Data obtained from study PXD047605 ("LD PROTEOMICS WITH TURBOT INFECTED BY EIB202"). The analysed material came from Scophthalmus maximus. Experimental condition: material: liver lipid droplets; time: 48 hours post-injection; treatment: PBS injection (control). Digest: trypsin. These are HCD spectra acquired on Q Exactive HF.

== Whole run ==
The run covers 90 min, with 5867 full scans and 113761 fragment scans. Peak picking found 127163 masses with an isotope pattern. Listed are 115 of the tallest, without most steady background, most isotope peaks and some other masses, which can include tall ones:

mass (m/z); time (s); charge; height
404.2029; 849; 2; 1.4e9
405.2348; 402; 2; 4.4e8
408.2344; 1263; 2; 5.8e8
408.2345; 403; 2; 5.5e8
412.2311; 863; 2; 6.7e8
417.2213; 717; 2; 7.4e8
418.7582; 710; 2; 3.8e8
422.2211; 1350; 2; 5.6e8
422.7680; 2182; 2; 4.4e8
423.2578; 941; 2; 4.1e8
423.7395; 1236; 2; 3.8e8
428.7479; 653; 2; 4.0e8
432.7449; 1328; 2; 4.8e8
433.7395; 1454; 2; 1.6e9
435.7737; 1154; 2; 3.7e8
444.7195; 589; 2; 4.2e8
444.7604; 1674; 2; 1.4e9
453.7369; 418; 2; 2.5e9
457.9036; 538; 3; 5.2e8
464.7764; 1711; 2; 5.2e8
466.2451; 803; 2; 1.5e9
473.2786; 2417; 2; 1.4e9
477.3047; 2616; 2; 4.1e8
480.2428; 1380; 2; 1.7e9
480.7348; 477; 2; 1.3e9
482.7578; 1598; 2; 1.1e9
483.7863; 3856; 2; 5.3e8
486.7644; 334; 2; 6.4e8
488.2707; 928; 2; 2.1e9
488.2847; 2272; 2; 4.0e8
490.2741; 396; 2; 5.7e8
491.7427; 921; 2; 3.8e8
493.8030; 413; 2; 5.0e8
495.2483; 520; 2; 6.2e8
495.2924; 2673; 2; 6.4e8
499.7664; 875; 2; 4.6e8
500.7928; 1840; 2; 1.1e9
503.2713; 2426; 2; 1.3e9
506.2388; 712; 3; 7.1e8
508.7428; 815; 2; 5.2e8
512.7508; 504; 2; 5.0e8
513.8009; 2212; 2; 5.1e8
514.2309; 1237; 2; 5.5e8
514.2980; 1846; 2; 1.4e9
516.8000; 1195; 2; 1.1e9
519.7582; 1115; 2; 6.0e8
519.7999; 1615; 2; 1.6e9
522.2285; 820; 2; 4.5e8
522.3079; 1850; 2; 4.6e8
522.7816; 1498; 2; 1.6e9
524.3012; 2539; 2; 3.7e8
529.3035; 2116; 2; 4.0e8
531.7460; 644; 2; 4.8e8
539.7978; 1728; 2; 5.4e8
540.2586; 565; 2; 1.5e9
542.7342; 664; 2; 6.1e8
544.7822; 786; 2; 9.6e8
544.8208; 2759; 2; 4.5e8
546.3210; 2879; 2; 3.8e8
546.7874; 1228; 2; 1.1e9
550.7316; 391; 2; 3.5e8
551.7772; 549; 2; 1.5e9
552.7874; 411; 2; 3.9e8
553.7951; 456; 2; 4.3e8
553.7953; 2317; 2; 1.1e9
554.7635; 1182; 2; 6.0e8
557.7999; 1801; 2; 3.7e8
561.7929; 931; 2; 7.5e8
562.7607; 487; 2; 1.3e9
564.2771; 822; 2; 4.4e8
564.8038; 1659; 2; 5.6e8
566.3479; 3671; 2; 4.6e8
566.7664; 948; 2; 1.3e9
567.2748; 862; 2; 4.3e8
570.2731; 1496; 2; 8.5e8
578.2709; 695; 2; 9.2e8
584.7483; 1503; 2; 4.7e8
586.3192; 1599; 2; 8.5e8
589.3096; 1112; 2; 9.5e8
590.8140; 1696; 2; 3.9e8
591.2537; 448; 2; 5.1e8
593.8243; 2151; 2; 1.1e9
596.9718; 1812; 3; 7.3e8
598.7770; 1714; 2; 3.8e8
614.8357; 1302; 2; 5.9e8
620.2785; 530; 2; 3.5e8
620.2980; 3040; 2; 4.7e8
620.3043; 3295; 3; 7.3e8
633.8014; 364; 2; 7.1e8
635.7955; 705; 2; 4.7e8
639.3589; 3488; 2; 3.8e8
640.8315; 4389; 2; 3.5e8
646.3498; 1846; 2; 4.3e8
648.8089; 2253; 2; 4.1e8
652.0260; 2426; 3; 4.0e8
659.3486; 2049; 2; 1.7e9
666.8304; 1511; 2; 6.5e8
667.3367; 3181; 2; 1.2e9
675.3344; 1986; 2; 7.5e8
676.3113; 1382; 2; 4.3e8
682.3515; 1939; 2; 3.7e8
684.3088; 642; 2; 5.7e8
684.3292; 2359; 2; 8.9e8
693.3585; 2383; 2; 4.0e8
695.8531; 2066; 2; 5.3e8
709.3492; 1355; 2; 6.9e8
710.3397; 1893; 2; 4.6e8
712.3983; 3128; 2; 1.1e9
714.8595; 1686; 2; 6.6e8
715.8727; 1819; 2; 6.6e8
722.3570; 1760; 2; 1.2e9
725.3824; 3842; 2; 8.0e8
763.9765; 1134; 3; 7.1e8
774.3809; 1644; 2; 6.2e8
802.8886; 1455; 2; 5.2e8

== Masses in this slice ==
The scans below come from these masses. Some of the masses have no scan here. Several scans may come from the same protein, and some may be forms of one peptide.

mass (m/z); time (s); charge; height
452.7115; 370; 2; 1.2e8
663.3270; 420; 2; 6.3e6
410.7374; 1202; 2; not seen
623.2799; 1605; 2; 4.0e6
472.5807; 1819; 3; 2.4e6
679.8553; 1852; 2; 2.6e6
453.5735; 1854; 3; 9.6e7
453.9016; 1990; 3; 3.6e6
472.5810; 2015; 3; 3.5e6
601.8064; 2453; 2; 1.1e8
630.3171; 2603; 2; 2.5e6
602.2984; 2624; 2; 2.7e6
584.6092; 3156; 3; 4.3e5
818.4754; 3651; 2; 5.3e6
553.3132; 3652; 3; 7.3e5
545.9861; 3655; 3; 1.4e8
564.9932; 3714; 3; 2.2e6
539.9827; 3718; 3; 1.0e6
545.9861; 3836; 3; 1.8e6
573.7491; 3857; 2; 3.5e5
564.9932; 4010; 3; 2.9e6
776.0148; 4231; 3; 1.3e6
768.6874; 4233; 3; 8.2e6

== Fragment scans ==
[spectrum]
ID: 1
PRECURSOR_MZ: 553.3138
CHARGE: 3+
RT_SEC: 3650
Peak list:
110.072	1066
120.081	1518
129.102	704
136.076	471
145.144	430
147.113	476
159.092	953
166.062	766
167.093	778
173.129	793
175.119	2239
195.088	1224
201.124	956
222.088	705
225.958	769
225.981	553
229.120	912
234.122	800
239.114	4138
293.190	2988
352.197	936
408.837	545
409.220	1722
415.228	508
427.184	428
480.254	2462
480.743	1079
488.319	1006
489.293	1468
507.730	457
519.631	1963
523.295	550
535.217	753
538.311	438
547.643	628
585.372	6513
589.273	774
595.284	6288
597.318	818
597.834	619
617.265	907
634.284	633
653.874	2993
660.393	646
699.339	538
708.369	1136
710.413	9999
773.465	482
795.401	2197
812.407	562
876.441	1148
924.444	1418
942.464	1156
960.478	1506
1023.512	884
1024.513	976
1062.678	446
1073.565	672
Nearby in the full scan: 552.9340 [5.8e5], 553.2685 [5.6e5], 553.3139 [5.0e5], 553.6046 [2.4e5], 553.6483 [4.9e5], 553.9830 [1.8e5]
Shortlist:
1. THLLTDGLSIPTVLR, carrying a sodium ion in place of a proton (+21.982 Da) at an undetermined site: 90%
Protein: Putative fibrinogen gamma chain (SMAX5B_011451, A0A2U9BMP2)
Ion assignments:
* 110.072 = immonium H
* 173.129 = int(LS-CO)
* 175.119 = y1
* 201.124 = int(LS)
* 239.114 = b2
* 293.190 = y5++
* 352.197 = b3
* 480.743 = b9++
* 488.319 = y4
* 519.631 = y14+++
* 547.643 = p-NH3+++
* 585.372 = y5
* 653.874 = y12++
* 710.413 = y13++
* 942.464 = b9-H2O
* 960.478 = b9
* 1073.565 = b10

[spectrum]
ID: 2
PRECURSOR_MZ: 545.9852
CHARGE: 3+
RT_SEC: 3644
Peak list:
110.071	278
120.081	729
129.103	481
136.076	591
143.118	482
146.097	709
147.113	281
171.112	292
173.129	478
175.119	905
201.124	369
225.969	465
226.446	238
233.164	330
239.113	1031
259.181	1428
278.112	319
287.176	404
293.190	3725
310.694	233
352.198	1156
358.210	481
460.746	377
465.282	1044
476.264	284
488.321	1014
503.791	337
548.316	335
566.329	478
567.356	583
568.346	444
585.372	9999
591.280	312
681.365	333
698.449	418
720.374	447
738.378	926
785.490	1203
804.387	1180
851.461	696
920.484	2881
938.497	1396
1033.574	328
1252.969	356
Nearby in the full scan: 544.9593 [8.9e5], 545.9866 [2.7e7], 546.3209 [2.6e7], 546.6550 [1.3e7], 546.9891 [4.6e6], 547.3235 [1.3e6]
Relative to scan 1, this peptide measures about 21.99 Da lighter. The peaks in common include that scan's b2, b3, y1, y4, y5 and y5++. Moved by the same mass: that scan's b9 to 938.497.
Shortlist:
1. THLLTDGLSIPTVLR: 99%
Protein: Putative fibrinogen gamma chain (SMAX5B_011451, A0A2U9BMP2)
Ion assignments:
* 110.071 = immonium H
* 143.118 = int(GL-CO)
* 171.112 = int(GL)
* 173.129 = int(LS-CO)
* 175.119 = y1
* 201.124 = int(LS)
* 239.113 = b2
* 293.190 = y5++
* 352.198 = b3
* 460.746 = b9-H2O++
* 465.282 = b4
* 488.321 = y4
* 548.316 = b5-H2O
* 566.329 = b5
* 567.356 = y5-H2O
* 568.346 = y5-NH3
* 585.372 = y5
* 681.365 = b6
* 698.449 = y6
* 720.374 = b7-H2O
* 738.378 = b7
* 785.490 = y7
* 851.461 = b8
* 920.484 = b9-H2O
* 938.497 = b9
* 1033.574 = b10-H2O

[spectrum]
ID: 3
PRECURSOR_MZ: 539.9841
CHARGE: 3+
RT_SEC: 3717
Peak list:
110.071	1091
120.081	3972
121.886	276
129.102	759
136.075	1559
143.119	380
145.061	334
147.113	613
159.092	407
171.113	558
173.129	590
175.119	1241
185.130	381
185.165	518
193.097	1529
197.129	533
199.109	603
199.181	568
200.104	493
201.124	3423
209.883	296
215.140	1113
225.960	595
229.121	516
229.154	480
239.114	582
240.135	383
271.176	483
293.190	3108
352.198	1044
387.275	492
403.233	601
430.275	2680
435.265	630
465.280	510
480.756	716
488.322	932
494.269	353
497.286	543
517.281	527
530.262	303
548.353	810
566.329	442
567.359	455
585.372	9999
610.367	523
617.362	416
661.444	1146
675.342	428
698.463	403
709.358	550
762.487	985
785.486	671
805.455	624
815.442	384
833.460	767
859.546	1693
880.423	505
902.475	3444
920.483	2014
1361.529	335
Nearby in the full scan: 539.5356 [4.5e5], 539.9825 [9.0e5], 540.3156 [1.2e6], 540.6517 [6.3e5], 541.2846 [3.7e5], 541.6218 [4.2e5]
Compared with scan 2, the neutral mass is about 18.00 Da lighter. Recurring here: scan 2's b4, b5, y1, y4, y5, y5++, y6 and y7. Shifted by that mass: scan 2's b8 to 833.460, b9 to 920.483.
Shortlist:
1. THLLTD(-18.01)GLSIPTVLR: 75%
2. THLLT(-18.01)DGLSIPTVLR: 10%
Too few site-determining ions to place the modification firmly.
Protein: Putative fibrinogen gamma chain (SMAX5B_011451, A0A2U9BMP2)
Ion assignments (best match):
* 110.071 = immonium H
* 143.119 = int(GL-CO)
* 171.113 = int(GL)
* 173.129 = int(LS-CO)
* 175.119 = y1
* 197.129 = int(LT-H2O)
* 199.109 = int(PT)
* 201.124 = int(LS)
* 215.140 = int(LT)
* 239.114 = b2
* 271.176 = y2-NH3
* 293.190 = y5++
* 352.198 = b3
* 387.275 = y3
* 465.280 = b4
* 488.322 = y4
* 517.281 = b10++
* 566.329 = b5
* 567.359 = y5-H2O
* 585.372 = y5
* 698.463 = y6
* 785.486 = y7
* 805.455 = a8
* 815.442 = b8-H2O
* 833.460 = b8
* 902.475 = b9-H2O
* 920.483 = b9

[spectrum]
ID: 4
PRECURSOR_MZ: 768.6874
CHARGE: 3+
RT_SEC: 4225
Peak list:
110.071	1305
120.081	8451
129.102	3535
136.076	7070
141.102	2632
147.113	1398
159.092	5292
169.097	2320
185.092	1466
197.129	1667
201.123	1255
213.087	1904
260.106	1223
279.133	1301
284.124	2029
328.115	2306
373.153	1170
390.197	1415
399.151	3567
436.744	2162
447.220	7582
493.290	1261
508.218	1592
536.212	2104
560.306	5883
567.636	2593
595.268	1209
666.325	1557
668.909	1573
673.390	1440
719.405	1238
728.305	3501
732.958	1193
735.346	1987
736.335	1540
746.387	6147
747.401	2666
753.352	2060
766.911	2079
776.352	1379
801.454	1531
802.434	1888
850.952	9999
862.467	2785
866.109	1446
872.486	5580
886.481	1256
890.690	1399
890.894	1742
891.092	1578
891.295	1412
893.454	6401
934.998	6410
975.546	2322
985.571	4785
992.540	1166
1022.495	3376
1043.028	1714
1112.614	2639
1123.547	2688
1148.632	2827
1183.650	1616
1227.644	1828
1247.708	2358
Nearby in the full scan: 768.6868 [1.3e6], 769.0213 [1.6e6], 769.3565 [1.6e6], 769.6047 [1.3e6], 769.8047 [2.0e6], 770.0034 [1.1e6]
Shortlist:
1. QGFGYLSPDDTTEFWLGNEK: 99%
Protein: Putative fibrinogen gamma chain (SMAX5B_011451, A0A2U9BMP2)
Ion assignments:
* 120.081 = immonium F
* 129.102 = y1-H2O
* 136.076 = immonium Y
* 147.113 = y1
* 159.092 = immonium W
* 328.115 = int(PDD)
* 373.153 = b4-NH3
* 390.197 = y3
* 447.220 = y4
* 536.212 = b5-NH3
* 560.306 = y5
* 666.325 = b6
* 735.346 = b7-H2O
* 736.335 = b7-NH3
* 746.387 = y6
* 753.352 = b7
* 776.352 = y13++
* 893.454 = y7
* 1022.495 = y8
* 1123.547 = y9

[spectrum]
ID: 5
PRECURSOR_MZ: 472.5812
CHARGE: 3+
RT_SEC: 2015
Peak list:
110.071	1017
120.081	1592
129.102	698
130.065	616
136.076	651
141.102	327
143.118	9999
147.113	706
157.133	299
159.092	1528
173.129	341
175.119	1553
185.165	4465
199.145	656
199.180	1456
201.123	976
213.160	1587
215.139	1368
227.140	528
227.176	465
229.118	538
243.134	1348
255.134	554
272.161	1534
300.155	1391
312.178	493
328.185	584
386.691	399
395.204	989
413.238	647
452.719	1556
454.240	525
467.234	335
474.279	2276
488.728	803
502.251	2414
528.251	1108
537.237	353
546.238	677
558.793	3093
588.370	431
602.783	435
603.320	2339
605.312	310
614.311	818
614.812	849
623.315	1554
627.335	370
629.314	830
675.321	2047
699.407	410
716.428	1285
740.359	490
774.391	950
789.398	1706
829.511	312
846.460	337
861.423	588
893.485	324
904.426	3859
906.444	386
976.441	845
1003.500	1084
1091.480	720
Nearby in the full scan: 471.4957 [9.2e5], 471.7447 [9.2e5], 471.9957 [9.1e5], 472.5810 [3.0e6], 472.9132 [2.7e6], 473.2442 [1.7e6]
Shortlist:
1. (+57.02)-IELVDWEGNKR: 85%
Protein: Putative fibrinogen gamma chain (SMAX5B_011451, A0A2U9BMP2)
Ion assignments:
* 143.118 = a1
* 159.092 = immonium W
* 175.119 = y1
* 185.165 = int(LV-CO)
* 213.160 = int(LV)
* 215.139 = int(EL-CO)
* 243.134 = int(EL)
* 272.161 = a2
* 300.155 = b2
* 328.185 = int(LVD)
* 386.691 = y6-NH3++
* 395.204 = y6++
* 413.238 = b3
* 452.719 = y7++
* 474.279 = y4
* 502.251 = y8++
* 558.793 = y9++
* 603.320 = y5
* 614.311 = y10-H2O++
* 614.812 = y10-H2O++ M+1
* 623.315 = y10++
* 627.335 = b5
* 789.398 = y6
* 904.426 = y7
* 1003.500 = y8

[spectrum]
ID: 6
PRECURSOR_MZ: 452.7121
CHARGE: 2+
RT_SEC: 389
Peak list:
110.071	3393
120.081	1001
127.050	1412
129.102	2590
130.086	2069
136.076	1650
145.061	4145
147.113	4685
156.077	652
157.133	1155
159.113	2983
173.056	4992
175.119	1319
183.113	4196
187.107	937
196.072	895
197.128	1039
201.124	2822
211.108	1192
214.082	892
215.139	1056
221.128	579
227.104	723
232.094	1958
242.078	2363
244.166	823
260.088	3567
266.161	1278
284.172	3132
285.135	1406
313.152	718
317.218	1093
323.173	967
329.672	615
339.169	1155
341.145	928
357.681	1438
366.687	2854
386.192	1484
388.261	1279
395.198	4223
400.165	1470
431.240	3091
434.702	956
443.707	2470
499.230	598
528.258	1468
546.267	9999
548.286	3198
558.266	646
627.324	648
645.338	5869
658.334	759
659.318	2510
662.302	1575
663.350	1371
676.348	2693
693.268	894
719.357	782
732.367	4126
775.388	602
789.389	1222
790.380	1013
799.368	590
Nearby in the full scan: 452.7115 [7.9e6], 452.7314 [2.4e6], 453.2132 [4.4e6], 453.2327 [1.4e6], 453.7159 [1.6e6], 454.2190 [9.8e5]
Shortlist:
1. DGSVDFHK: 99%
Protein: Putative fibrinogen gamma chain (SMAX5B_011451, A0A2U9BMP2)
Ion assignments:
* 110.071 = immonium H
* 120.081 = immonium F
* 129.102 = y1-H2O
* 130.086 = y1-NH3
* 145.061 = a2
* 147.113 = y1
* 159.113 = int(SV-CO)
* 173.056 = b2
* 187.107 = int(SV)
* 232.094 = a3
* 242.078 = b3-H2O
* 260.088 = b3
* 266.161 = y2-H2O
* 284.172 = y2
* 285.135 = int(FH)
* 323.173 = y5++
* 341.145 = b4-H2O
* 357.681 = y6-H2O++
* 366.687 = y6++
* 386.192 = y7-H2O++
* 395.198 = y7++
* 431.240 = y3
* 443.707 = p-H2O++
* 499.230 = int(VDFH)
* 528.258 = y4-H2O
* 546.267 = y4
* 627.324 = y5-H2O
* 645.338 = y5
* 732.367 = y6
* 789.389 = y7

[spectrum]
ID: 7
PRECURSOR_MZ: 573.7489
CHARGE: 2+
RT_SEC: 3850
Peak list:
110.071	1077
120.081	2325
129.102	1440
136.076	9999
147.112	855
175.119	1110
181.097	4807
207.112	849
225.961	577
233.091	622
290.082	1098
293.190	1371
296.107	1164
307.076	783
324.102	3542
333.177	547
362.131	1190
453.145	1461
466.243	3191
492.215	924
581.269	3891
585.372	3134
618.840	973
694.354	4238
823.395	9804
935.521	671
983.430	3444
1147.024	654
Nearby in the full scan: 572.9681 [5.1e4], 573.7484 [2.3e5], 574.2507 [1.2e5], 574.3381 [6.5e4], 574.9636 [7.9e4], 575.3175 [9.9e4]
Shortlist:
1. YC(+57.02)EIDSFGR: 99%
Protein: Putative fibrinogen gamma chain (SMAX5B_011451, A0A2U9BMP2)
Ion assignments:
* 120.081 = immonium F
* 136.076 = immonium Y
* 175.119 = y1
* 290.082 = int(C(+57.02)E)
* 296.107 = a2
* 324.102 = b2
* 453.145 = b3
* 466.243 = y4
* 492.215 = y8++
* 581.269 = y5
* 694.354 = y6
* 823.395 = y7
* 983.430 = y8

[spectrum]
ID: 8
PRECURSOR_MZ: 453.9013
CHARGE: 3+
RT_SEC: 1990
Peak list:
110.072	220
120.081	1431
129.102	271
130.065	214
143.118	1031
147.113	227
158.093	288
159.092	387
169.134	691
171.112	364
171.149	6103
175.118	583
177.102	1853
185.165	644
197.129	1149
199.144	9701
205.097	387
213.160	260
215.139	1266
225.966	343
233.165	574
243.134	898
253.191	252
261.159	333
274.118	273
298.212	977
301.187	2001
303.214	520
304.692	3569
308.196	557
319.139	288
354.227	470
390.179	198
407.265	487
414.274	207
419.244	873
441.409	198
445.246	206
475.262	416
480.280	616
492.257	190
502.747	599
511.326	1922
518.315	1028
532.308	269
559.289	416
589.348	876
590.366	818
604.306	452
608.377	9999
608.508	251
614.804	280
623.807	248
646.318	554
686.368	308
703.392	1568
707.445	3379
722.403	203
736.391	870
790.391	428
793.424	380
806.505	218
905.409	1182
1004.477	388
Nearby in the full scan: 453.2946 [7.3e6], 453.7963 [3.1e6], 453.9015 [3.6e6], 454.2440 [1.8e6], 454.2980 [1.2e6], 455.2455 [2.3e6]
Shortlist:
1. IELVDWEGN(+0.98)KR: 85%
Protein: Putative fibrinogen gamma chain (SMAX5B_011451, A0A2U9BMP2)
Ion assignments:
* 158.093 = y1-NH3
* 159.092 = immonium W
* 175.118 = y1
* 215.139 = a2
* 243.134 = b2
* 303.214 = y2
* 475.262 = y4
* 502.747 = y8++
* 559.289 = y9++
* 604.306 = y5
* 614.804 = y10-H2O++
* 623.807 = y10++
* 790.391 = y6
* 905.409 = y7
* 1004.477 = y8

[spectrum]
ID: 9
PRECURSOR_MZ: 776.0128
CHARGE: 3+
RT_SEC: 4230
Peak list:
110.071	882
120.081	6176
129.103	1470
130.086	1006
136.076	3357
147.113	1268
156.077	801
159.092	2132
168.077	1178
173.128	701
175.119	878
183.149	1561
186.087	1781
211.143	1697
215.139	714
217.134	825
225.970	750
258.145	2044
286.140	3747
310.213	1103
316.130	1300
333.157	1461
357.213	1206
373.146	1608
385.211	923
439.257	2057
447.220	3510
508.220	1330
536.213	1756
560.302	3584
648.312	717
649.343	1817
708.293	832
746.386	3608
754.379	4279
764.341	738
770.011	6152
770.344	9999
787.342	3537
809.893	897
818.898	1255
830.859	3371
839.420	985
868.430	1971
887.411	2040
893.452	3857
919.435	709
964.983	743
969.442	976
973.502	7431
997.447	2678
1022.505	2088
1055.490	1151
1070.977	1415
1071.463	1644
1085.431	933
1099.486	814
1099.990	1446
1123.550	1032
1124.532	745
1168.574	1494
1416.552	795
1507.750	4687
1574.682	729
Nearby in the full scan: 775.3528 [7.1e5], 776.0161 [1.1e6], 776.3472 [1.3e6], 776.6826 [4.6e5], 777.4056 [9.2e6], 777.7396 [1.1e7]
Compared with scan 4, this peptide measures about 21.98 Da heavier. Recurring here: that scan's y1, y4, y5, y6, y7, y8 and y9. Shifted by that mass, divided by the ion's charge: scan 4's y13++ to 787.342.
Shortlist:
1. QGFGYLSPDDTTEFWLGNEK with a sodium ion in place of a proton (+21.982 Da) (unlocalised): 90%
Protein: Putative fibrinogen gamma chain (SMAX5B_011451, A0A2U9BMP2)
Ion assignments:
* 120.081 = immonium F
* 129.103 = y1-H2O
* 130.086 = y1-NH3
* 136.076 = immonium Y
* 147.113 = y1
* 159.092 = immonium W
* 168.077 = b2-H2O
* 186.087 = b2
* 258.145 = y2-H2O
* 316.130 = b3-NH3
* 333.157 = b3
* 373.146 = b4-NH3
* 447.220 = y4
* 536.213 = b5-NH3
* 560.302 = y5
* 648.312 = b6-H2O
* 746.386 = y6
* 770.011 = p-H2O+++
* 770.344 = p-NH3+++
* 787.342 = y13++
* 830.859 = y14++
* 887.411 = y15++
* 893.452 = y7
* 997.447 = y17++
* 1022.505 = y8
* 1070.977 = y18++
* 1085.431 = b10-NH3
* 1099.486 = y19++
* 1099.990 = y19++ M+1
* 1123.550 = y9
* 1416.552 = b13-NH3

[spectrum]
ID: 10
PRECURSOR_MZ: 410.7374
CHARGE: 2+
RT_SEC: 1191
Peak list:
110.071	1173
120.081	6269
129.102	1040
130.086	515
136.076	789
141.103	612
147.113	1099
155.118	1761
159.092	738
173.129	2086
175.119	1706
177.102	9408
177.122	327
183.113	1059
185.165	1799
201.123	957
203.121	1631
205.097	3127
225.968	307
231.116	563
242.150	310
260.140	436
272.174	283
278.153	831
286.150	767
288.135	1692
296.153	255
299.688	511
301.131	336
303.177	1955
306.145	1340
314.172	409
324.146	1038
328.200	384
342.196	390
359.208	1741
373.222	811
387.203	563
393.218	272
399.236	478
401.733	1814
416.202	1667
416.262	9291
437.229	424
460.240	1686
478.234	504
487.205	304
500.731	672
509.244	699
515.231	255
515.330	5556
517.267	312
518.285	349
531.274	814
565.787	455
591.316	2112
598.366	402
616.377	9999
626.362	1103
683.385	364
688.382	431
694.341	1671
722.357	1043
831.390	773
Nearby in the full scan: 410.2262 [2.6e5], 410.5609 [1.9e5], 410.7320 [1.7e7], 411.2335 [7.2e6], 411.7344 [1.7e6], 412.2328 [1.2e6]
Shortlist:
1. GFTVIQR: 99%
Protein: Putative fibrinogen gamma chain (SMAX5B_011451, A0A2U9BMP2)
Ion assignments:
* 120.081 = immonium F
* 173.129 = int(TV-CO)
* 175.119 = y1
* 177.102 = a2
* 183.113 = int(TV-H2O)
* 201.123 = int(TV)
* 205.097 = b2
* 242.150 = int(IQ)
* 278.153 = a3
* 286.150 = y2-NH3
* 288.135 = b3-H2O
* 299.688 = y5-H2O++
* 303.177 = y2
* 306.145 = b3
* 373.222 = y6-H2O++
* 387.203 = b4-H2O
* 399.236 = y3-NH3
* 401.733 = p-H2O++
* 416.262 = y3
* 515.330 = y4
* 598.366 = y5-H2O
* 616.377 = y5

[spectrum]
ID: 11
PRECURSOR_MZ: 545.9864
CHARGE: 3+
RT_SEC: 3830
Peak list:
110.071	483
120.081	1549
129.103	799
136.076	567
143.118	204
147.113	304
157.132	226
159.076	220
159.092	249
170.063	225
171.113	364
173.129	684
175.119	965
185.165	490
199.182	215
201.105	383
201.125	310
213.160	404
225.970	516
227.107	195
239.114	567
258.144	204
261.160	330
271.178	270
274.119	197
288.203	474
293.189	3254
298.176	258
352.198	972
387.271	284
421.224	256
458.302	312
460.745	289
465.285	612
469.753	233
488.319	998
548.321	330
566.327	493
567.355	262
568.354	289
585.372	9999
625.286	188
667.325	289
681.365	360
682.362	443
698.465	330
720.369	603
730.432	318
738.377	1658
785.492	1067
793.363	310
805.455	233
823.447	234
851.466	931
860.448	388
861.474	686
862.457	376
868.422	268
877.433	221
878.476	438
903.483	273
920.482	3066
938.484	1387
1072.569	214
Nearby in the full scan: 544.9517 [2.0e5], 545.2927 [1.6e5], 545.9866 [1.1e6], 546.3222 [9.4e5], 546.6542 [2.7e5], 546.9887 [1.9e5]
Same precursor as scan 2, but 3 min later. Recurring here: that scan's b8, b9, y1, y4, y5, y5++, y6 and y7.
Shortlist:
1. THLLTDGLSIPTVLR: 99%
Protein: Putative fibrinogen gamma chain (SMAX5B_011451, A0A2U9BMP2)
Ion assignments:
* 110.071 = immonium H
* 143.118 = int(GL-CO)
* 171.113 = int(GL)
* 173.129 = int(LS-CO)
* 175.119 = y1
* 185.165 = int(VL-CO)
* 201.125 = int(LS)
* 213.160 = int(VL)
* 239.114 = b2
* 258.144 = int(GLS)
* 271.178 = y2-NH3
* 288.203 = y2
* 293.189 = y5++
* 298.176 = int(SIP)
* 352.198 = b3
* 387.271 = y3
* 460.745 = b9-H2O++
* 465.285 = b4
* 469.753 = b9++
* 488.319 = y4
* 548.321 = b5-H2O
* 566.327 = b5
* 567.355 = y5-H2O
* 568.354 = y5-NH3
* 585.372 = y5
* 681.365 = b6
* 698.465 = y6
* 720.369 = b7-H2O
* 738.377 = b7
* 785.492 = y7
* 851.466 = b8
* 920.482 = b9-H2O
* 938.484 = b9

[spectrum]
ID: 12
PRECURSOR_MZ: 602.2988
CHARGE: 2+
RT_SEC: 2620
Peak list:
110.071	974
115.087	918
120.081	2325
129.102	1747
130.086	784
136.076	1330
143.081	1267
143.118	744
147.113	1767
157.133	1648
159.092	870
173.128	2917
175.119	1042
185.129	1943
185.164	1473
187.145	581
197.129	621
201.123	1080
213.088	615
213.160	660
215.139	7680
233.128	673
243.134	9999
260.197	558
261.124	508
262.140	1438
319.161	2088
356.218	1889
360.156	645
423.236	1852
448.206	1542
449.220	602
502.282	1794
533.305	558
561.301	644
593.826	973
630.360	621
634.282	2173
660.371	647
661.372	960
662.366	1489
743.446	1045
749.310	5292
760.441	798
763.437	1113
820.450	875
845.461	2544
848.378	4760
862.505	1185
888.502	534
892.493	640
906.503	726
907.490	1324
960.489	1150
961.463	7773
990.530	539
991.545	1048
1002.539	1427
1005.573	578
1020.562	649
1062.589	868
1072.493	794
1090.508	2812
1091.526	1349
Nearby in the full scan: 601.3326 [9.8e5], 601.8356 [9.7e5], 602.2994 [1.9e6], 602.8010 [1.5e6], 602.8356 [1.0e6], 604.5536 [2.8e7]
Relative to scan 8, this peptide measures about 156.10 Da lighter. Shared peaks include that scan's b2. Moved by the same mass: scan 8's y2 to 147.113 (y1 here), y4 to 319.161 (y3 here), y5 to 448.206 (y4 here), y6 to 634.282 (y5 here), y7 to 749.310 (y6 here).
Shortlist:
1. IELVDWEGN(+0.98)K: 99%
Protein: Putative fibrinogen gamma chain (SMAX5B_011451, A0A2U9BMP2)
Ion assignments:
* 129.102 = y1-H2O
* 130.086 = y1-NH3
* 147.113 = y1
* 159.092 = immonium W
* 185.164 = int(LV-CO)
* 213.160 = int(LV)
* 215.139 = a2
* 243.134 = b2
* 262.140 = y2
* 319.161 = y3
* 356.218 = b3
* 448.206 = y4
* 634.282 = y5
* 749.310 = y6
* 848.378 = y7
* 961.463 = y8
* 1072.493 = y9-H2O
* 1090.508 = y9

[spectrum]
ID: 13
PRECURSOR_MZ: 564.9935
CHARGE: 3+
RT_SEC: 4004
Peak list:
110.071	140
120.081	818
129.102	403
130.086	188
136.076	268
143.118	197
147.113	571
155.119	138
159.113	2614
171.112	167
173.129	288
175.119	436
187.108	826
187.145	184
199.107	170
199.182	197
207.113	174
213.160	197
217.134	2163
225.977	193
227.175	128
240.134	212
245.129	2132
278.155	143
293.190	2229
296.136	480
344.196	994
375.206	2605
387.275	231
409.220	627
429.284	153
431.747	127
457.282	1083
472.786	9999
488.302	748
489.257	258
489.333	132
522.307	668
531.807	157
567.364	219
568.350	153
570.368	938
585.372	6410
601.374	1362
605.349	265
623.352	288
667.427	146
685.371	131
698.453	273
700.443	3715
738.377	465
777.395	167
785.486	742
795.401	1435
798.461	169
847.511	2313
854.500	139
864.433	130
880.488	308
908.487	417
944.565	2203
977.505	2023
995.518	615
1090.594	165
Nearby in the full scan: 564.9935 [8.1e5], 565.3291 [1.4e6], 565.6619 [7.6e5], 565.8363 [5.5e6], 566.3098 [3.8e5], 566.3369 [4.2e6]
Shortlist:
1. (+57.02)-THLLTDGLSIPTVLR: 40%
2. TH(+57.02)LLTDGLSIPTVLR: 35%
Too few site-determining ions to place the modification firmly.
Protein: Putative fibrinogen gamma chain (SMAX5B_011451, A0A2U9BMP2), if the peptide is right
Ion assignments (best match):
* 110.071 = immonium H
* 175.119 = y1
* 293.190 = y5++
* 296.136 = b2
* 387.275 = y3
* 409.220 = b3
* 489.257 = b9-H2O++
* 522.307 = b4
* 567.364 = y5-H2O
* 568.350 = y5-NH3
* 585.372 = y5
* 623.352 = b5
* 698.453 = y6
* 738.377 = b6
* 777.395 = b7-H2O
* 785.486 = y7
* 795.401 = b7
* 880.488 = a8
* 908.487 = b8
* 977.505 = b9-H2O
* 995.518 = b9
* 1090.594 = b10-H2O

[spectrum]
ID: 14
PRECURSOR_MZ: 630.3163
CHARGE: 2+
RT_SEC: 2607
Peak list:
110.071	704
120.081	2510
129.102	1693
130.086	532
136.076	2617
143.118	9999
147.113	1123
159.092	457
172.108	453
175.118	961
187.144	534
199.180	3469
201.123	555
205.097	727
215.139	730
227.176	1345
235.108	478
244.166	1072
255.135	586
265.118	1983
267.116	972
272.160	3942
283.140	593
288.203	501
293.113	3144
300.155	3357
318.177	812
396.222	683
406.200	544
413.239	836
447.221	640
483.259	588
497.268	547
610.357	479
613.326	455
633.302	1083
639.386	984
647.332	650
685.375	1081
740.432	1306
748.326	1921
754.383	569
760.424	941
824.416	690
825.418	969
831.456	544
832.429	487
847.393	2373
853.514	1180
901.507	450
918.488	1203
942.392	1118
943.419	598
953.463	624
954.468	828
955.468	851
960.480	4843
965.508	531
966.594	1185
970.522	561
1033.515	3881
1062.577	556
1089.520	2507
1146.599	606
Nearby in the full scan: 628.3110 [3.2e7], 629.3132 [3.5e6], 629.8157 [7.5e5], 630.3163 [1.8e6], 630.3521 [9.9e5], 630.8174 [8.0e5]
Relative to scan 5, this peptide measures about 156.10 Da lighter. Recurring here: scan 5's b2 and b3. Moved by the same mass: that scan's y4 to 318.177 (y3 here), y5 to 447.221 (y4 here), y6 to 633.302 (y5 here), y7 to 748.326 (y6 here), y8 to 847.393 (y7 here).
Shortlist:
1. (+57.02)-IELVDWEGNK: 80%
Protein: Putative fibrinogen gamma chain (SMAX5B_011451, A0A2U9BMP2), if the peptide is right
Ion assignments:
* 129.102 = y1-H2O
* 130.086 = y1-NH3
* 143.118 = a1
* 147.113 = y1
* 159.092 = immonium W
* 272.160 = a2
* 300.155 = b2
* 318.177 = y3
* 413.239 = b3
* 447.221 = y4
* 633.302 = y5
* 748.326 = y6
* 847.393 = y7
* 960.480 = y8
* 1089.520 = y9

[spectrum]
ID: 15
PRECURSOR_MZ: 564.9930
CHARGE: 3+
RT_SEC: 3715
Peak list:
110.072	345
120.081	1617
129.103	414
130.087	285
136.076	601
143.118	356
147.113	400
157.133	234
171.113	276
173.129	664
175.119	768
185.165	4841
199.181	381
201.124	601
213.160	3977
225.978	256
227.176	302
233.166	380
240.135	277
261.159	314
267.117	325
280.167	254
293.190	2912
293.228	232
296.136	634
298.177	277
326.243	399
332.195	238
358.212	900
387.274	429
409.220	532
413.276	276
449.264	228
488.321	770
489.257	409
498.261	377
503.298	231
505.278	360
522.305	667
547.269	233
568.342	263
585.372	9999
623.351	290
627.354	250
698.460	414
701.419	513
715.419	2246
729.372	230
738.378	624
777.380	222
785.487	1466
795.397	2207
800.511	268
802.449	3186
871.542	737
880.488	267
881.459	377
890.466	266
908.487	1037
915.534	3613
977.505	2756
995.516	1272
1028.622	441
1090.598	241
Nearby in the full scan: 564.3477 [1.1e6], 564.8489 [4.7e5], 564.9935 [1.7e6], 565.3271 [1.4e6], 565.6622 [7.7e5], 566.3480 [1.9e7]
Shortlist:
1. TH(+57.02)LLTDGLSIPTVLR: 40%
2. (+57.02)-THLLTDGLSIPTVLR: 30%
Too few site-determining ions to place the modification firmly.
Protein: Putative fibrinogen gamma chain (SMAX5B_011451, A0A2U9BMP2), if the peptide is right
Ion assignments (best match):
* 110.072 = immonium H
* 143.118 = int(GL-CO)
* 171.113 = int(GL)
* 173.129 = int(LS-CO)
* 175.119 = y1
* 185.165 = int(VL-CO)
* 199.181 = int(LL-CO)
* 201.124 = int(LS)
* 213.160 = int(VL)
* 227.176 = int(LL)
* 280.167 = int(SIP-H2O)
* 293.190 = y5++
* 296.136 = b2
* 298.177 = int(SIP)
* 387.274 = y3
* 409.220 = b3
* 488.321 = y4
* 489.257 = b9-H2O++
* 498.261 = b9++
* 522.305 = b4
* 568.342 = y5-NH3
* 585.372 = y5
* 623.351 = b5
* 698.460 = y6
* 738.378 = b6
* 785.487 = y7
* 795.397 = b7
* 880.488 = a8
* 890.466 = b8-H2O
* 908.487 = b8
* 977.505 = b9-H2O
* 995.516 = b9
* 1090.598 = b10-H2O

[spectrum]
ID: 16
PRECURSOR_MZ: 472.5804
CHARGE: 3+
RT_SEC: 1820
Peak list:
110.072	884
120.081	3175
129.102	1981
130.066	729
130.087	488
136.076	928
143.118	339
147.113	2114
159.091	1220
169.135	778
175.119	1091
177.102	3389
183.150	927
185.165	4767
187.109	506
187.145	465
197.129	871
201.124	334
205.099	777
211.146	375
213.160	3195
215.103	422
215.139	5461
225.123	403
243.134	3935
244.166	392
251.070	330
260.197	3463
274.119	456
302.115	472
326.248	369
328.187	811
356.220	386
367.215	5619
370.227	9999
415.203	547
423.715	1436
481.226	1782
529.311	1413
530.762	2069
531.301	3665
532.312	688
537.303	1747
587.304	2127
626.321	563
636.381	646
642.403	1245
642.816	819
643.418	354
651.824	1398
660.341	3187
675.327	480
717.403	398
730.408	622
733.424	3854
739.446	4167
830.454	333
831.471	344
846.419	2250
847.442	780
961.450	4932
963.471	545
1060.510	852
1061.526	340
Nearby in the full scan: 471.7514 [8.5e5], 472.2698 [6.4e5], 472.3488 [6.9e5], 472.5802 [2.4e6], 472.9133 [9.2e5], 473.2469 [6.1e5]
Compared with scan 8, the neutral mass is about 56.04 Da heavier. Shared peaks include scan 8's b2 and y1. Shifted by that mass: scan 8's y4 to 531.301, y5 to 660.341, y6 to 846.419, y7 to 961.450, y8 to 1060.510.
Shortlist:
1. IELVDWEGNK(+57.02)R: 70%
Protein: Putative fibrinogen gamma chain (SMAX5B_011451, A0A2U9BMP2), if the peptide is right
Ion assignments:
* 159.091 = immonium W
* 175.119 = y1
* 215.139 = a2
* 225.123 = b2-H2O
* 243.134 = b2
* 328.187 = int(LVD)
* 356.220 = b3
* 415.203 = y6-NH3++
* 423.715 = y6++
* 481.226 = y7++
* 530.762 = y8++
* 531.301 = y4
* 587.304 = y9++
* 642.816 = y10-H2O++
* 651.824 = y10++
* 660.341 = y5
* 846.419 = y6
* 961.450 = y7
* 1060.510 = y8

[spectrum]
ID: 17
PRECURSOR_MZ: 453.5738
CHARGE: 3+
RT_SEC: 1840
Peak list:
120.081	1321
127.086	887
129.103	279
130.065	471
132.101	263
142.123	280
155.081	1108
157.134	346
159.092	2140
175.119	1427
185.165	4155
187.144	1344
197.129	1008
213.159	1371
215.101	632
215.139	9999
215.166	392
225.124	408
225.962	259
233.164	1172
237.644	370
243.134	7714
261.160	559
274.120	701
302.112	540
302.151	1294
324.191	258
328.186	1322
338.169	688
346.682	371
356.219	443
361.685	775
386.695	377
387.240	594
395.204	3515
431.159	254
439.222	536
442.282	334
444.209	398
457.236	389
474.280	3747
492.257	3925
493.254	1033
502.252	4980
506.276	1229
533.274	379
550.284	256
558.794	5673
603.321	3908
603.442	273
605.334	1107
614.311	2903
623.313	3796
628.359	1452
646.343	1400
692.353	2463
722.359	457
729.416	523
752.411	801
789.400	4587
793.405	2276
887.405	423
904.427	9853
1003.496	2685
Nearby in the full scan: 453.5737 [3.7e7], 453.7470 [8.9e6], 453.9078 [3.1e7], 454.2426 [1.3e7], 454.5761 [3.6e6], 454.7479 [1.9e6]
Compared with scan 5, the neutral mass is about 57.02 Da lighter. Shared peaks include that scan's y5, y6, y6++, y7, y8, y8++, y9++ and y10++. Moved by the same mass: that scan's b2 to 243.134, b3 to 356.219.
Shortlist:
1. IELVDWEGNKR: 99%
Protein: Putative fibrinogen gamma chain (SMAX5B_011451, A0A2U9BMP2)
Ion assignments:
* 159.092 = immonium W
* 175.119 = y1
* 185.165 = int(LV-CO)
* 213.159 = int(LV)
* 215.101 = int(VD)
* 215.139 = a2
* 225.124 = b2-H2O
* 237.644 = y4++
* 243.134 = b2
* 274.120 = int(DW-CO)
* 302.112 = int(DW)
* 328.186 = int(LVD)
* 356.219 = b3
* 386.695 = y6-NH3++
* 395.204 = y6++
* 431.159 = int(DWE)
* 444.209 = y7-NH3++
* 474.280 = y4
* 502.252 = y8++
* 550.284 = y9-NH3++
* 558.794 = y9++
* 603.321 = y5
* 614.311 = y10-H2O++
* 623.313 = y10++
* 789.400 = y6
* 887.405 = y7-NH3
* 904.427 = y7
* 1003.496 = y8

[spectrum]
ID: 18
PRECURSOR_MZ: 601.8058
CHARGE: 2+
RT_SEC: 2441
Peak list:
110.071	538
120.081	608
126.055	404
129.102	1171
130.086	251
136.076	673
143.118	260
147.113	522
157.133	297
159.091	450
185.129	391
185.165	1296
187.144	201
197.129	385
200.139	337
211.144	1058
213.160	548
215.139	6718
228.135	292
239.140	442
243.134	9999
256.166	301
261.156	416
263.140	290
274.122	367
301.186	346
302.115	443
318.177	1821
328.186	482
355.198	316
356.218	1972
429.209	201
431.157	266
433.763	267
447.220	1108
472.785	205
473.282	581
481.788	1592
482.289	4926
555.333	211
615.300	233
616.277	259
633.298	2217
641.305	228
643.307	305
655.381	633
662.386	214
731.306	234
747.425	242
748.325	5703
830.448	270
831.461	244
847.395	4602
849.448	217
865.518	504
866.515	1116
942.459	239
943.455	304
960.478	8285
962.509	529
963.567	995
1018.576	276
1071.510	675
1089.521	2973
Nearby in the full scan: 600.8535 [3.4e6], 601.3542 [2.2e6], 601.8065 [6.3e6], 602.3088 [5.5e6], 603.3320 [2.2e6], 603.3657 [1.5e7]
Against scan 12, this peptide measures about 0.99 Da lighter. Recurring here: that scan's b2, b3 and y1. Moved by the same mass: that scan's y2 to 261.156, y3 to 318.177, y4 to 447.220, y5 to 633.298, y6 to 748.325.
Shortlist:
1. IELVDWEGNK: 99%
Protein: Putative fibrinogen gamma chain (SMAX5B_011451, A0A2U9BMP2)
Ion assignments:
* 129.102 = y1-H2O
* 130.086 = y1-NH3
* 147.113 = y1
* 159.091 = immonium W
* 185.165 = int(LV-CO)
* 213.160 = int(LV)
* 215.139 = a2
* 243.134 = b2
* 261.156 = y2
* 302.115 = int(DW)
* 318.177 = y3
* 328.186 = int(LVD)
* 356.218 = b3
* 429.209 = y4-H2O
* 431.157 = int(DWE)
* 447.220 = y4
* 616.277 = y5-NH3
* 633.298 = y5
* 731.306 = y6-NH3
* 748.325 = y6
* 847.395 = y7
* 942.459 = b8
* 943.455 = y8-NH3
* 960.478 = y8
* 1071.510 = y9-H2O
* 1089.521 = y9

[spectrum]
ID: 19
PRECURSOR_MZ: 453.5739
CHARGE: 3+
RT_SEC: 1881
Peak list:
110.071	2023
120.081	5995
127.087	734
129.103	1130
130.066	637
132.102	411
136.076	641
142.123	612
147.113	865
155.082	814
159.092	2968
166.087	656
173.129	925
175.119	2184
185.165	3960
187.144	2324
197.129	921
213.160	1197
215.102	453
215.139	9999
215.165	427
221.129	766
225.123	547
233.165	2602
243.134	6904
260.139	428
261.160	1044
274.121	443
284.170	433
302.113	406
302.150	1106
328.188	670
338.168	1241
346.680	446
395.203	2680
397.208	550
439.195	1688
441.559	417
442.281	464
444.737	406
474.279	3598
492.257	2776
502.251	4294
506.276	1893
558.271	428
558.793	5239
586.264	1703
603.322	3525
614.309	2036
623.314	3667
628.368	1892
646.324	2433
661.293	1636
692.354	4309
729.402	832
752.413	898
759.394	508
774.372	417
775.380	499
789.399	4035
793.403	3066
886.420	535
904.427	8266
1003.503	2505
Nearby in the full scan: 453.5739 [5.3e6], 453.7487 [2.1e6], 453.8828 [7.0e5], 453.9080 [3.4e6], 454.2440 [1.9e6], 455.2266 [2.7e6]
The same precursor as scan 17. Shared peaks include that scan's y5, y6, y6++, y7, y8, y8++, y9++ and y10++.
Shortlist:
1. IELVDWEGNKR: 99%
Protein: Putative fibrinogen gamma chain (SMAX5B_011451, A0A2U9BMP2)
Ion assignments:
* 159.092 = immonium W
* 175.119 = y1
* 185.165 = int(LV-CO)
* 213.160 = int(LV)
* 215.102 = int(VD)
* 215.139 = a2
* 225.123 = b2-H2O
* 243.134 = b2
* 302.113 = int(DW)
* 328.188 = int(LVD)
* 395.203 = y6++
* 474.279 = y4
* 502.251 = y8++
* 558.793 = y9++
* 603.322 = y5
* 614.309 = y10-H2O++
* 623.314 = y10++
* 789.399 = y6
* 886.420 = y7-H2O
* 904.427 = y7
* 1003.503 = y8

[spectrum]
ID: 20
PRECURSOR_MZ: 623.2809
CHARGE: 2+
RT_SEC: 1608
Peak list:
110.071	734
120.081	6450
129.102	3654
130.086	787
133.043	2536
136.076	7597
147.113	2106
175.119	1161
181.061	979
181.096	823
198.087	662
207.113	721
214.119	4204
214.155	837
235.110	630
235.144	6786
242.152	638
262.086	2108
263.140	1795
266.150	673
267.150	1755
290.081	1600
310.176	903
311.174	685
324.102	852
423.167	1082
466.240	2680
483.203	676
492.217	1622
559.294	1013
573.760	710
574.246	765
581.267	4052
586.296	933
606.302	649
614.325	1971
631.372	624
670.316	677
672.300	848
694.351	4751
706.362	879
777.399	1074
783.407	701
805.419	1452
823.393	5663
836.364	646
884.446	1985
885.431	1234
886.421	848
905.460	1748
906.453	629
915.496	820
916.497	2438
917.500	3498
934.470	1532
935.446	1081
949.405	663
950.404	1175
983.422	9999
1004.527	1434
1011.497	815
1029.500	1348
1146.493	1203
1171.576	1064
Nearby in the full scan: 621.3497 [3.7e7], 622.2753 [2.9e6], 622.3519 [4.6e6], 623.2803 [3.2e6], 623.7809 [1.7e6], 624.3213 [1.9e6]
Compared with scan 7, this peptide measures about 99.06 Da heavier. Recurring here: scan 7's y1, y4, y5, y6, y7, y8 and y8++. Moved by the same mass: that scan's b2 to 423.167 (b3 here).
Shortlist:
1. VYC(+57.02)EIDSFGR: 99%
Protein: Putative fibrinogen gamma chain (SMAX5B_011451, A0A2U9BMP2)
Ion assignments:
* 120.081 = immonium F
* 133.043 = immonium C(cam)
* 136.076 = immonium Y
* 175.119 = y1
* 207.113 = int(SF-CO)
* 235.110 = int(SF)
* 235.144 = a2
* 262.086 = int(C(+57.02)E-CO)
* 263.140 = b2
* 290.081 = int(C(+57.02)E)
* 324.102 = int(YC(+57.02))
* 423.167 = b3
* 466.240 = y4
* 483.203 = y8-H2O++
* 492.217 = y8++
* 581.267 = y5
* 694.351 = y6
* 823.393 = y7
* 983.422 = y8
* 1146.493 = y9

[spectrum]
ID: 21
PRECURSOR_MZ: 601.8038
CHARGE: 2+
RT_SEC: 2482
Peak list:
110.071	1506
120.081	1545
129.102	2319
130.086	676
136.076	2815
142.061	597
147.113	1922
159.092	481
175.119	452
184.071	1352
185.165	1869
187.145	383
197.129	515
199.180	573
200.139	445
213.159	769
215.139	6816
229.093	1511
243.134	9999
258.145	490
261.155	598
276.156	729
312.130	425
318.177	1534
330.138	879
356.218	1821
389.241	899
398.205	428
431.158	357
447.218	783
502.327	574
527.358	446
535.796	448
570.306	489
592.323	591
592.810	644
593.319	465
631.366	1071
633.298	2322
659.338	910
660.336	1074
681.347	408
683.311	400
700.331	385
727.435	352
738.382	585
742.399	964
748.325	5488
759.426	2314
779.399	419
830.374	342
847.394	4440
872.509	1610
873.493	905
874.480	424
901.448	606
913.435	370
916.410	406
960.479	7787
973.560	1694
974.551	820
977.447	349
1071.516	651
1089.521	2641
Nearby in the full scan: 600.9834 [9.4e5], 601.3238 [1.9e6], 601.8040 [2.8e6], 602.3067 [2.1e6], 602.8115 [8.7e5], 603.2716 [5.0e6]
The same precursor as scan 18. Recurring here: that scan's y2, y3, y4, y5, y6, y7, y8 and y9.
Shortlist:
1. IELVDWEGNK: 99%
Protein: Putative fibrinogen gamma chain (SMAX5B_011451, A0A2U9BMP2)
Ion assignments:
* 129.102 = y1-H2O
* 130.086 = y1-NH3
* 147.113 = y1
* 159.092 = immonium W
* 185.165 = int(LV-CO)
* 213.159 = int(LV)
* 215.139 = a2
* 243.134 = b2
* 261.155 = y2
* 318.177 = y3
* 356.218 = b3
* 431.158 = int(DWE)
* 447.218 = y4
* 633.298 = y5
* 738.382 = b6-H2O
* 748.325 = y6
* 830.374 = y7-NH3
* 847.394 = y7
* 960.479 = y8
* 1071.516 = y9-H2O
* 1089.521 = y9

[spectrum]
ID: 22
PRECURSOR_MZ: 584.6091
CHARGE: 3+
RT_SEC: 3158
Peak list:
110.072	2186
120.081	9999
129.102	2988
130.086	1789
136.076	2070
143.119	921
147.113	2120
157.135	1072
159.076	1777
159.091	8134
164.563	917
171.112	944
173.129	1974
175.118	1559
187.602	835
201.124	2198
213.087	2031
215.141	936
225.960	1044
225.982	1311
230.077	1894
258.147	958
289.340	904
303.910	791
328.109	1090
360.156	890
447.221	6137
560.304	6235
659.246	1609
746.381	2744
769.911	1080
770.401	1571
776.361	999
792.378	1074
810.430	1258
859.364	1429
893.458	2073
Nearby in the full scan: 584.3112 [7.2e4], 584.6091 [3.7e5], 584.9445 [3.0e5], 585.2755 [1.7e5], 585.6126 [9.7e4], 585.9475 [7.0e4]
Against scan 4, the neutral mass is about 552.23 Da lighter. Shared peaks include that scan's y1, y4, y5, y6, y7 and y13++. Shifted by that mass: that scan's b7 to 201.124 (b2 here).
Shortlist:
1. LSPDDTTEFWLGNEK: 90%
Protein: Putative fibrinogen gamma chain (SMAX5B_011451, A0A2U9BMP2)
Ion assignments:
* 120.081 = immonium F
* 129.102 = y1-H2O
* 130.086 = y1-NH3
* 143.119 = int(LG-CO)
* 147.113 = y1
* 159.091 = immonium W
* 171.112 = int(LG)
* 173.129 = a2
* 201.124 = b2
* 213.087 = int(PD)
* 258.147 = y2-H2O
* 447.221 = y4
* 560.304 = y5
* 746.381 = y6
* 776.361 = y13++
* 859.364 = b8
* 893.458 = y7

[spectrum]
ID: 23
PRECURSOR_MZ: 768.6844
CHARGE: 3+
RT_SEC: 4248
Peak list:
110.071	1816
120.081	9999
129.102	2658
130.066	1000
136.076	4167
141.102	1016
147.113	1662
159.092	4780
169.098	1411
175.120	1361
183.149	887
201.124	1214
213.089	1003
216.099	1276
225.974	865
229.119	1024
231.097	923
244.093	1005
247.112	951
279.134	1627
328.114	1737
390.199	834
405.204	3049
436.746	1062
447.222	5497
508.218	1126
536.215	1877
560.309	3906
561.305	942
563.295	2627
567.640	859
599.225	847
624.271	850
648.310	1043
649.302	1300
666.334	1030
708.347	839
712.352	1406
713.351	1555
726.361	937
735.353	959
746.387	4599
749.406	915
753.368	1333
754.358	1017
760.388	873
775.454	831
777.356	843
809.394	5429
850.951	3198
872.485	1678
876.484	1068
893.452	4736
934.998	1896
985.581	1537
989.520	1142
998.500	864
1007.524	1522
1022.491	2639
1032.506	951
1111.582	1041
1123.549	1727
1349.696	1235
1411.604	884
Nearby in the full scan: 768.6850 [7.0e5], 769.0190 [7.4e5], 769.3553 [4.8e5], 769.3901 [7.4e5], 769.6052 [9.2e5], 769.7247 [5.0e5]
The same precursor as scan 4 and at about the same time. The peaks in common include that scan's y1, y3, y4, y5, y6, y7, y8 and y9.
Shortlist:
1. QGFGYLSPDDTTEFWLGNEK: 99%
Protein: Putative fibrinogen gamma chain (SMAX5B_011451, A0A2U9BMP2)
Ion assignments:
* 120.081 = immonium F
* 129.102 = y1-H2O
* 130.066 = y2-NH3++
* 136.076 = immonium Y
* 147.113 = y1
* 159.092 = immonium W
* 201.124 = int(LS)
* 213.089 = int(PD)
* 216.099 = int(NE-CO)
* 231.097 = int(TE)
* 244.093 = int(NE)
* 328.114 = int(PDD)
* 390.199 = y3
* 447.222 = y4
* 536.215 = b5-NH3
* 560.309 = y5
* 648.310 = b6-H2O
* 649.302 = b6-NH3
* 666.334 = b6
* 735.353 = b7-H2O
* 746.387 = y6
* 753.368 = b7
* 893.452 = y7
* 1022.491 = y8
* 1123.549 = y9
* 1411.604 = b13

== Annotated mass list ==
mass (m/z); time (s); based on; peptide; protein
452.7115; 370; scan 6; DGSVDFHK; Putative fibrinogen gamma chain (A0A2U9BMP2)
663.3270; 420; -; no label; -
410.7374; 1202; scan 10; GFTVIQR; Putative fibrinogen gamma chain (A0A2U9BMP2)
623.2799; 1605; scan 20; VYC(+57.02)EIDSFGR; Putative fibrinogen gamma chain (A0A2U9BMP2)
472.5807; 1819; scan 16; IELVDWEGNK(+57.02)R (uncertain); Putative fibrinogen gamma chain (A0A2U9BMP2), if the peptide is right
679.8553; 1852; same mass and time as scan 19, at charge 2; IELVDWEGNKR; Putative fibrinogen gamma chain (A0A2U9BMP2)
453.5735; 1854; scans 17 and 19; IELVDWEGNKR; Putative fibrinogen gamma chain (A0A2U9BMP2)
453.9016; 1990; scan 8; IELVDWEGN(+0.98)KR; Putative fibrinogen gamma chain (A0A2U9BMP2)
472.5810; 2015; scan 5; (+57.02)-IELVDWEGNKR; Putative fibrinogen gamma chain (A0A2U9BMP2)
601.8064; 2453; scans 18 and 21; IELVDWEGNK; Putative fibrinogen gamma chain (A0A2U9BMP2)
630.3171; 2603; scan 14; (+57.02)-IELVDWEGNK (uncertain); Putative fibrinogen gamma chain (A0A2U9BMP2), if the peptide is right
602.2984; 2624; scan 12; IELVDWEGN(+0.98)K; Putative fibrinogen gamma chain (A0A2U9BMP2)
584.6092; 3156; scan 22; LSPDDTTEFWLGNEK; Putative fibrinogen gamma chain (A0A2U9BMP2)
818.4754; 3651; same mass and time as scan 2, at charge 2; THLLTDGLSIPTVLR; Putative fibrinogen gamma chain (A0A2U9BMP2)
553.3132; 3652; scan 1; THLLTDGLSIPTVLR plus a sodium ion in place of a proton (+21.982 Da), site not determined; Putative fibrinogen gamma chain (A0A2U9BMP2)
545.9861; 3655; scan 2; THLLTDGLSIPTVLR; Putative fibrinogen gamma chain (A0A2U9BMP2)
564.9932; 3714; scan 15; TH(+57.02)LLTDGLSIPTVLR (only a guess); Putative fibrinogen gamma chain (A0A2U9BMP2), if the peptide is right
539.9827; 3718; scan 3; THLLTD(-18.01)GLSIPTVLR (site uncertain); Putative fibrinogen gamma chain (A0A2U9BMP2)
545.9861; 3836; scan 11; THLLTDGLSIPTVLR; Putative fibrinogen gamma chain (A0A2U9BMP2)
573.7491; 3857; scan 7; YC(+57.02)EIDSFGR; Putative fibrinogen gamma chain (A0A2U9BMP2)
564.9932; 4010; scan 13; (+57.02)-THLLTDGLSIPTVLR (only a guess); Putative fibrinogen gamma chain (A0A2U9BMP2), if the peptide is right
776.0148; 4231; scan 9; QGFGYLSPDDTTEFWLGNEK and a sodium ion in place of a proton (+21.982 Da), position not fixed by the fragments; Putative fibrinogen gamma chain (A0A2U9BMP2)
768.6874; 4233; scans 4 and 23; QGFGYLSPDDTTEFWLGNEK; Putative fibrinogen gamma chain (A0A2U9BMP2)

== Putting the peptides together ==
- Scans 1, 2, 3, 4, 5, 6, 7, 8, 9, 10, 11, 12, 17, 18, 19, 20, 21, 22 and 23: 9 peptides of Putative fibrinogen gamma chain (SMAX5B_011451, A0A2U9BMP2). These scans cover residues 200-216, 219-226 and 233-278 of its 431 residues. Scans 13, 14, 15 and 16 may belong here too.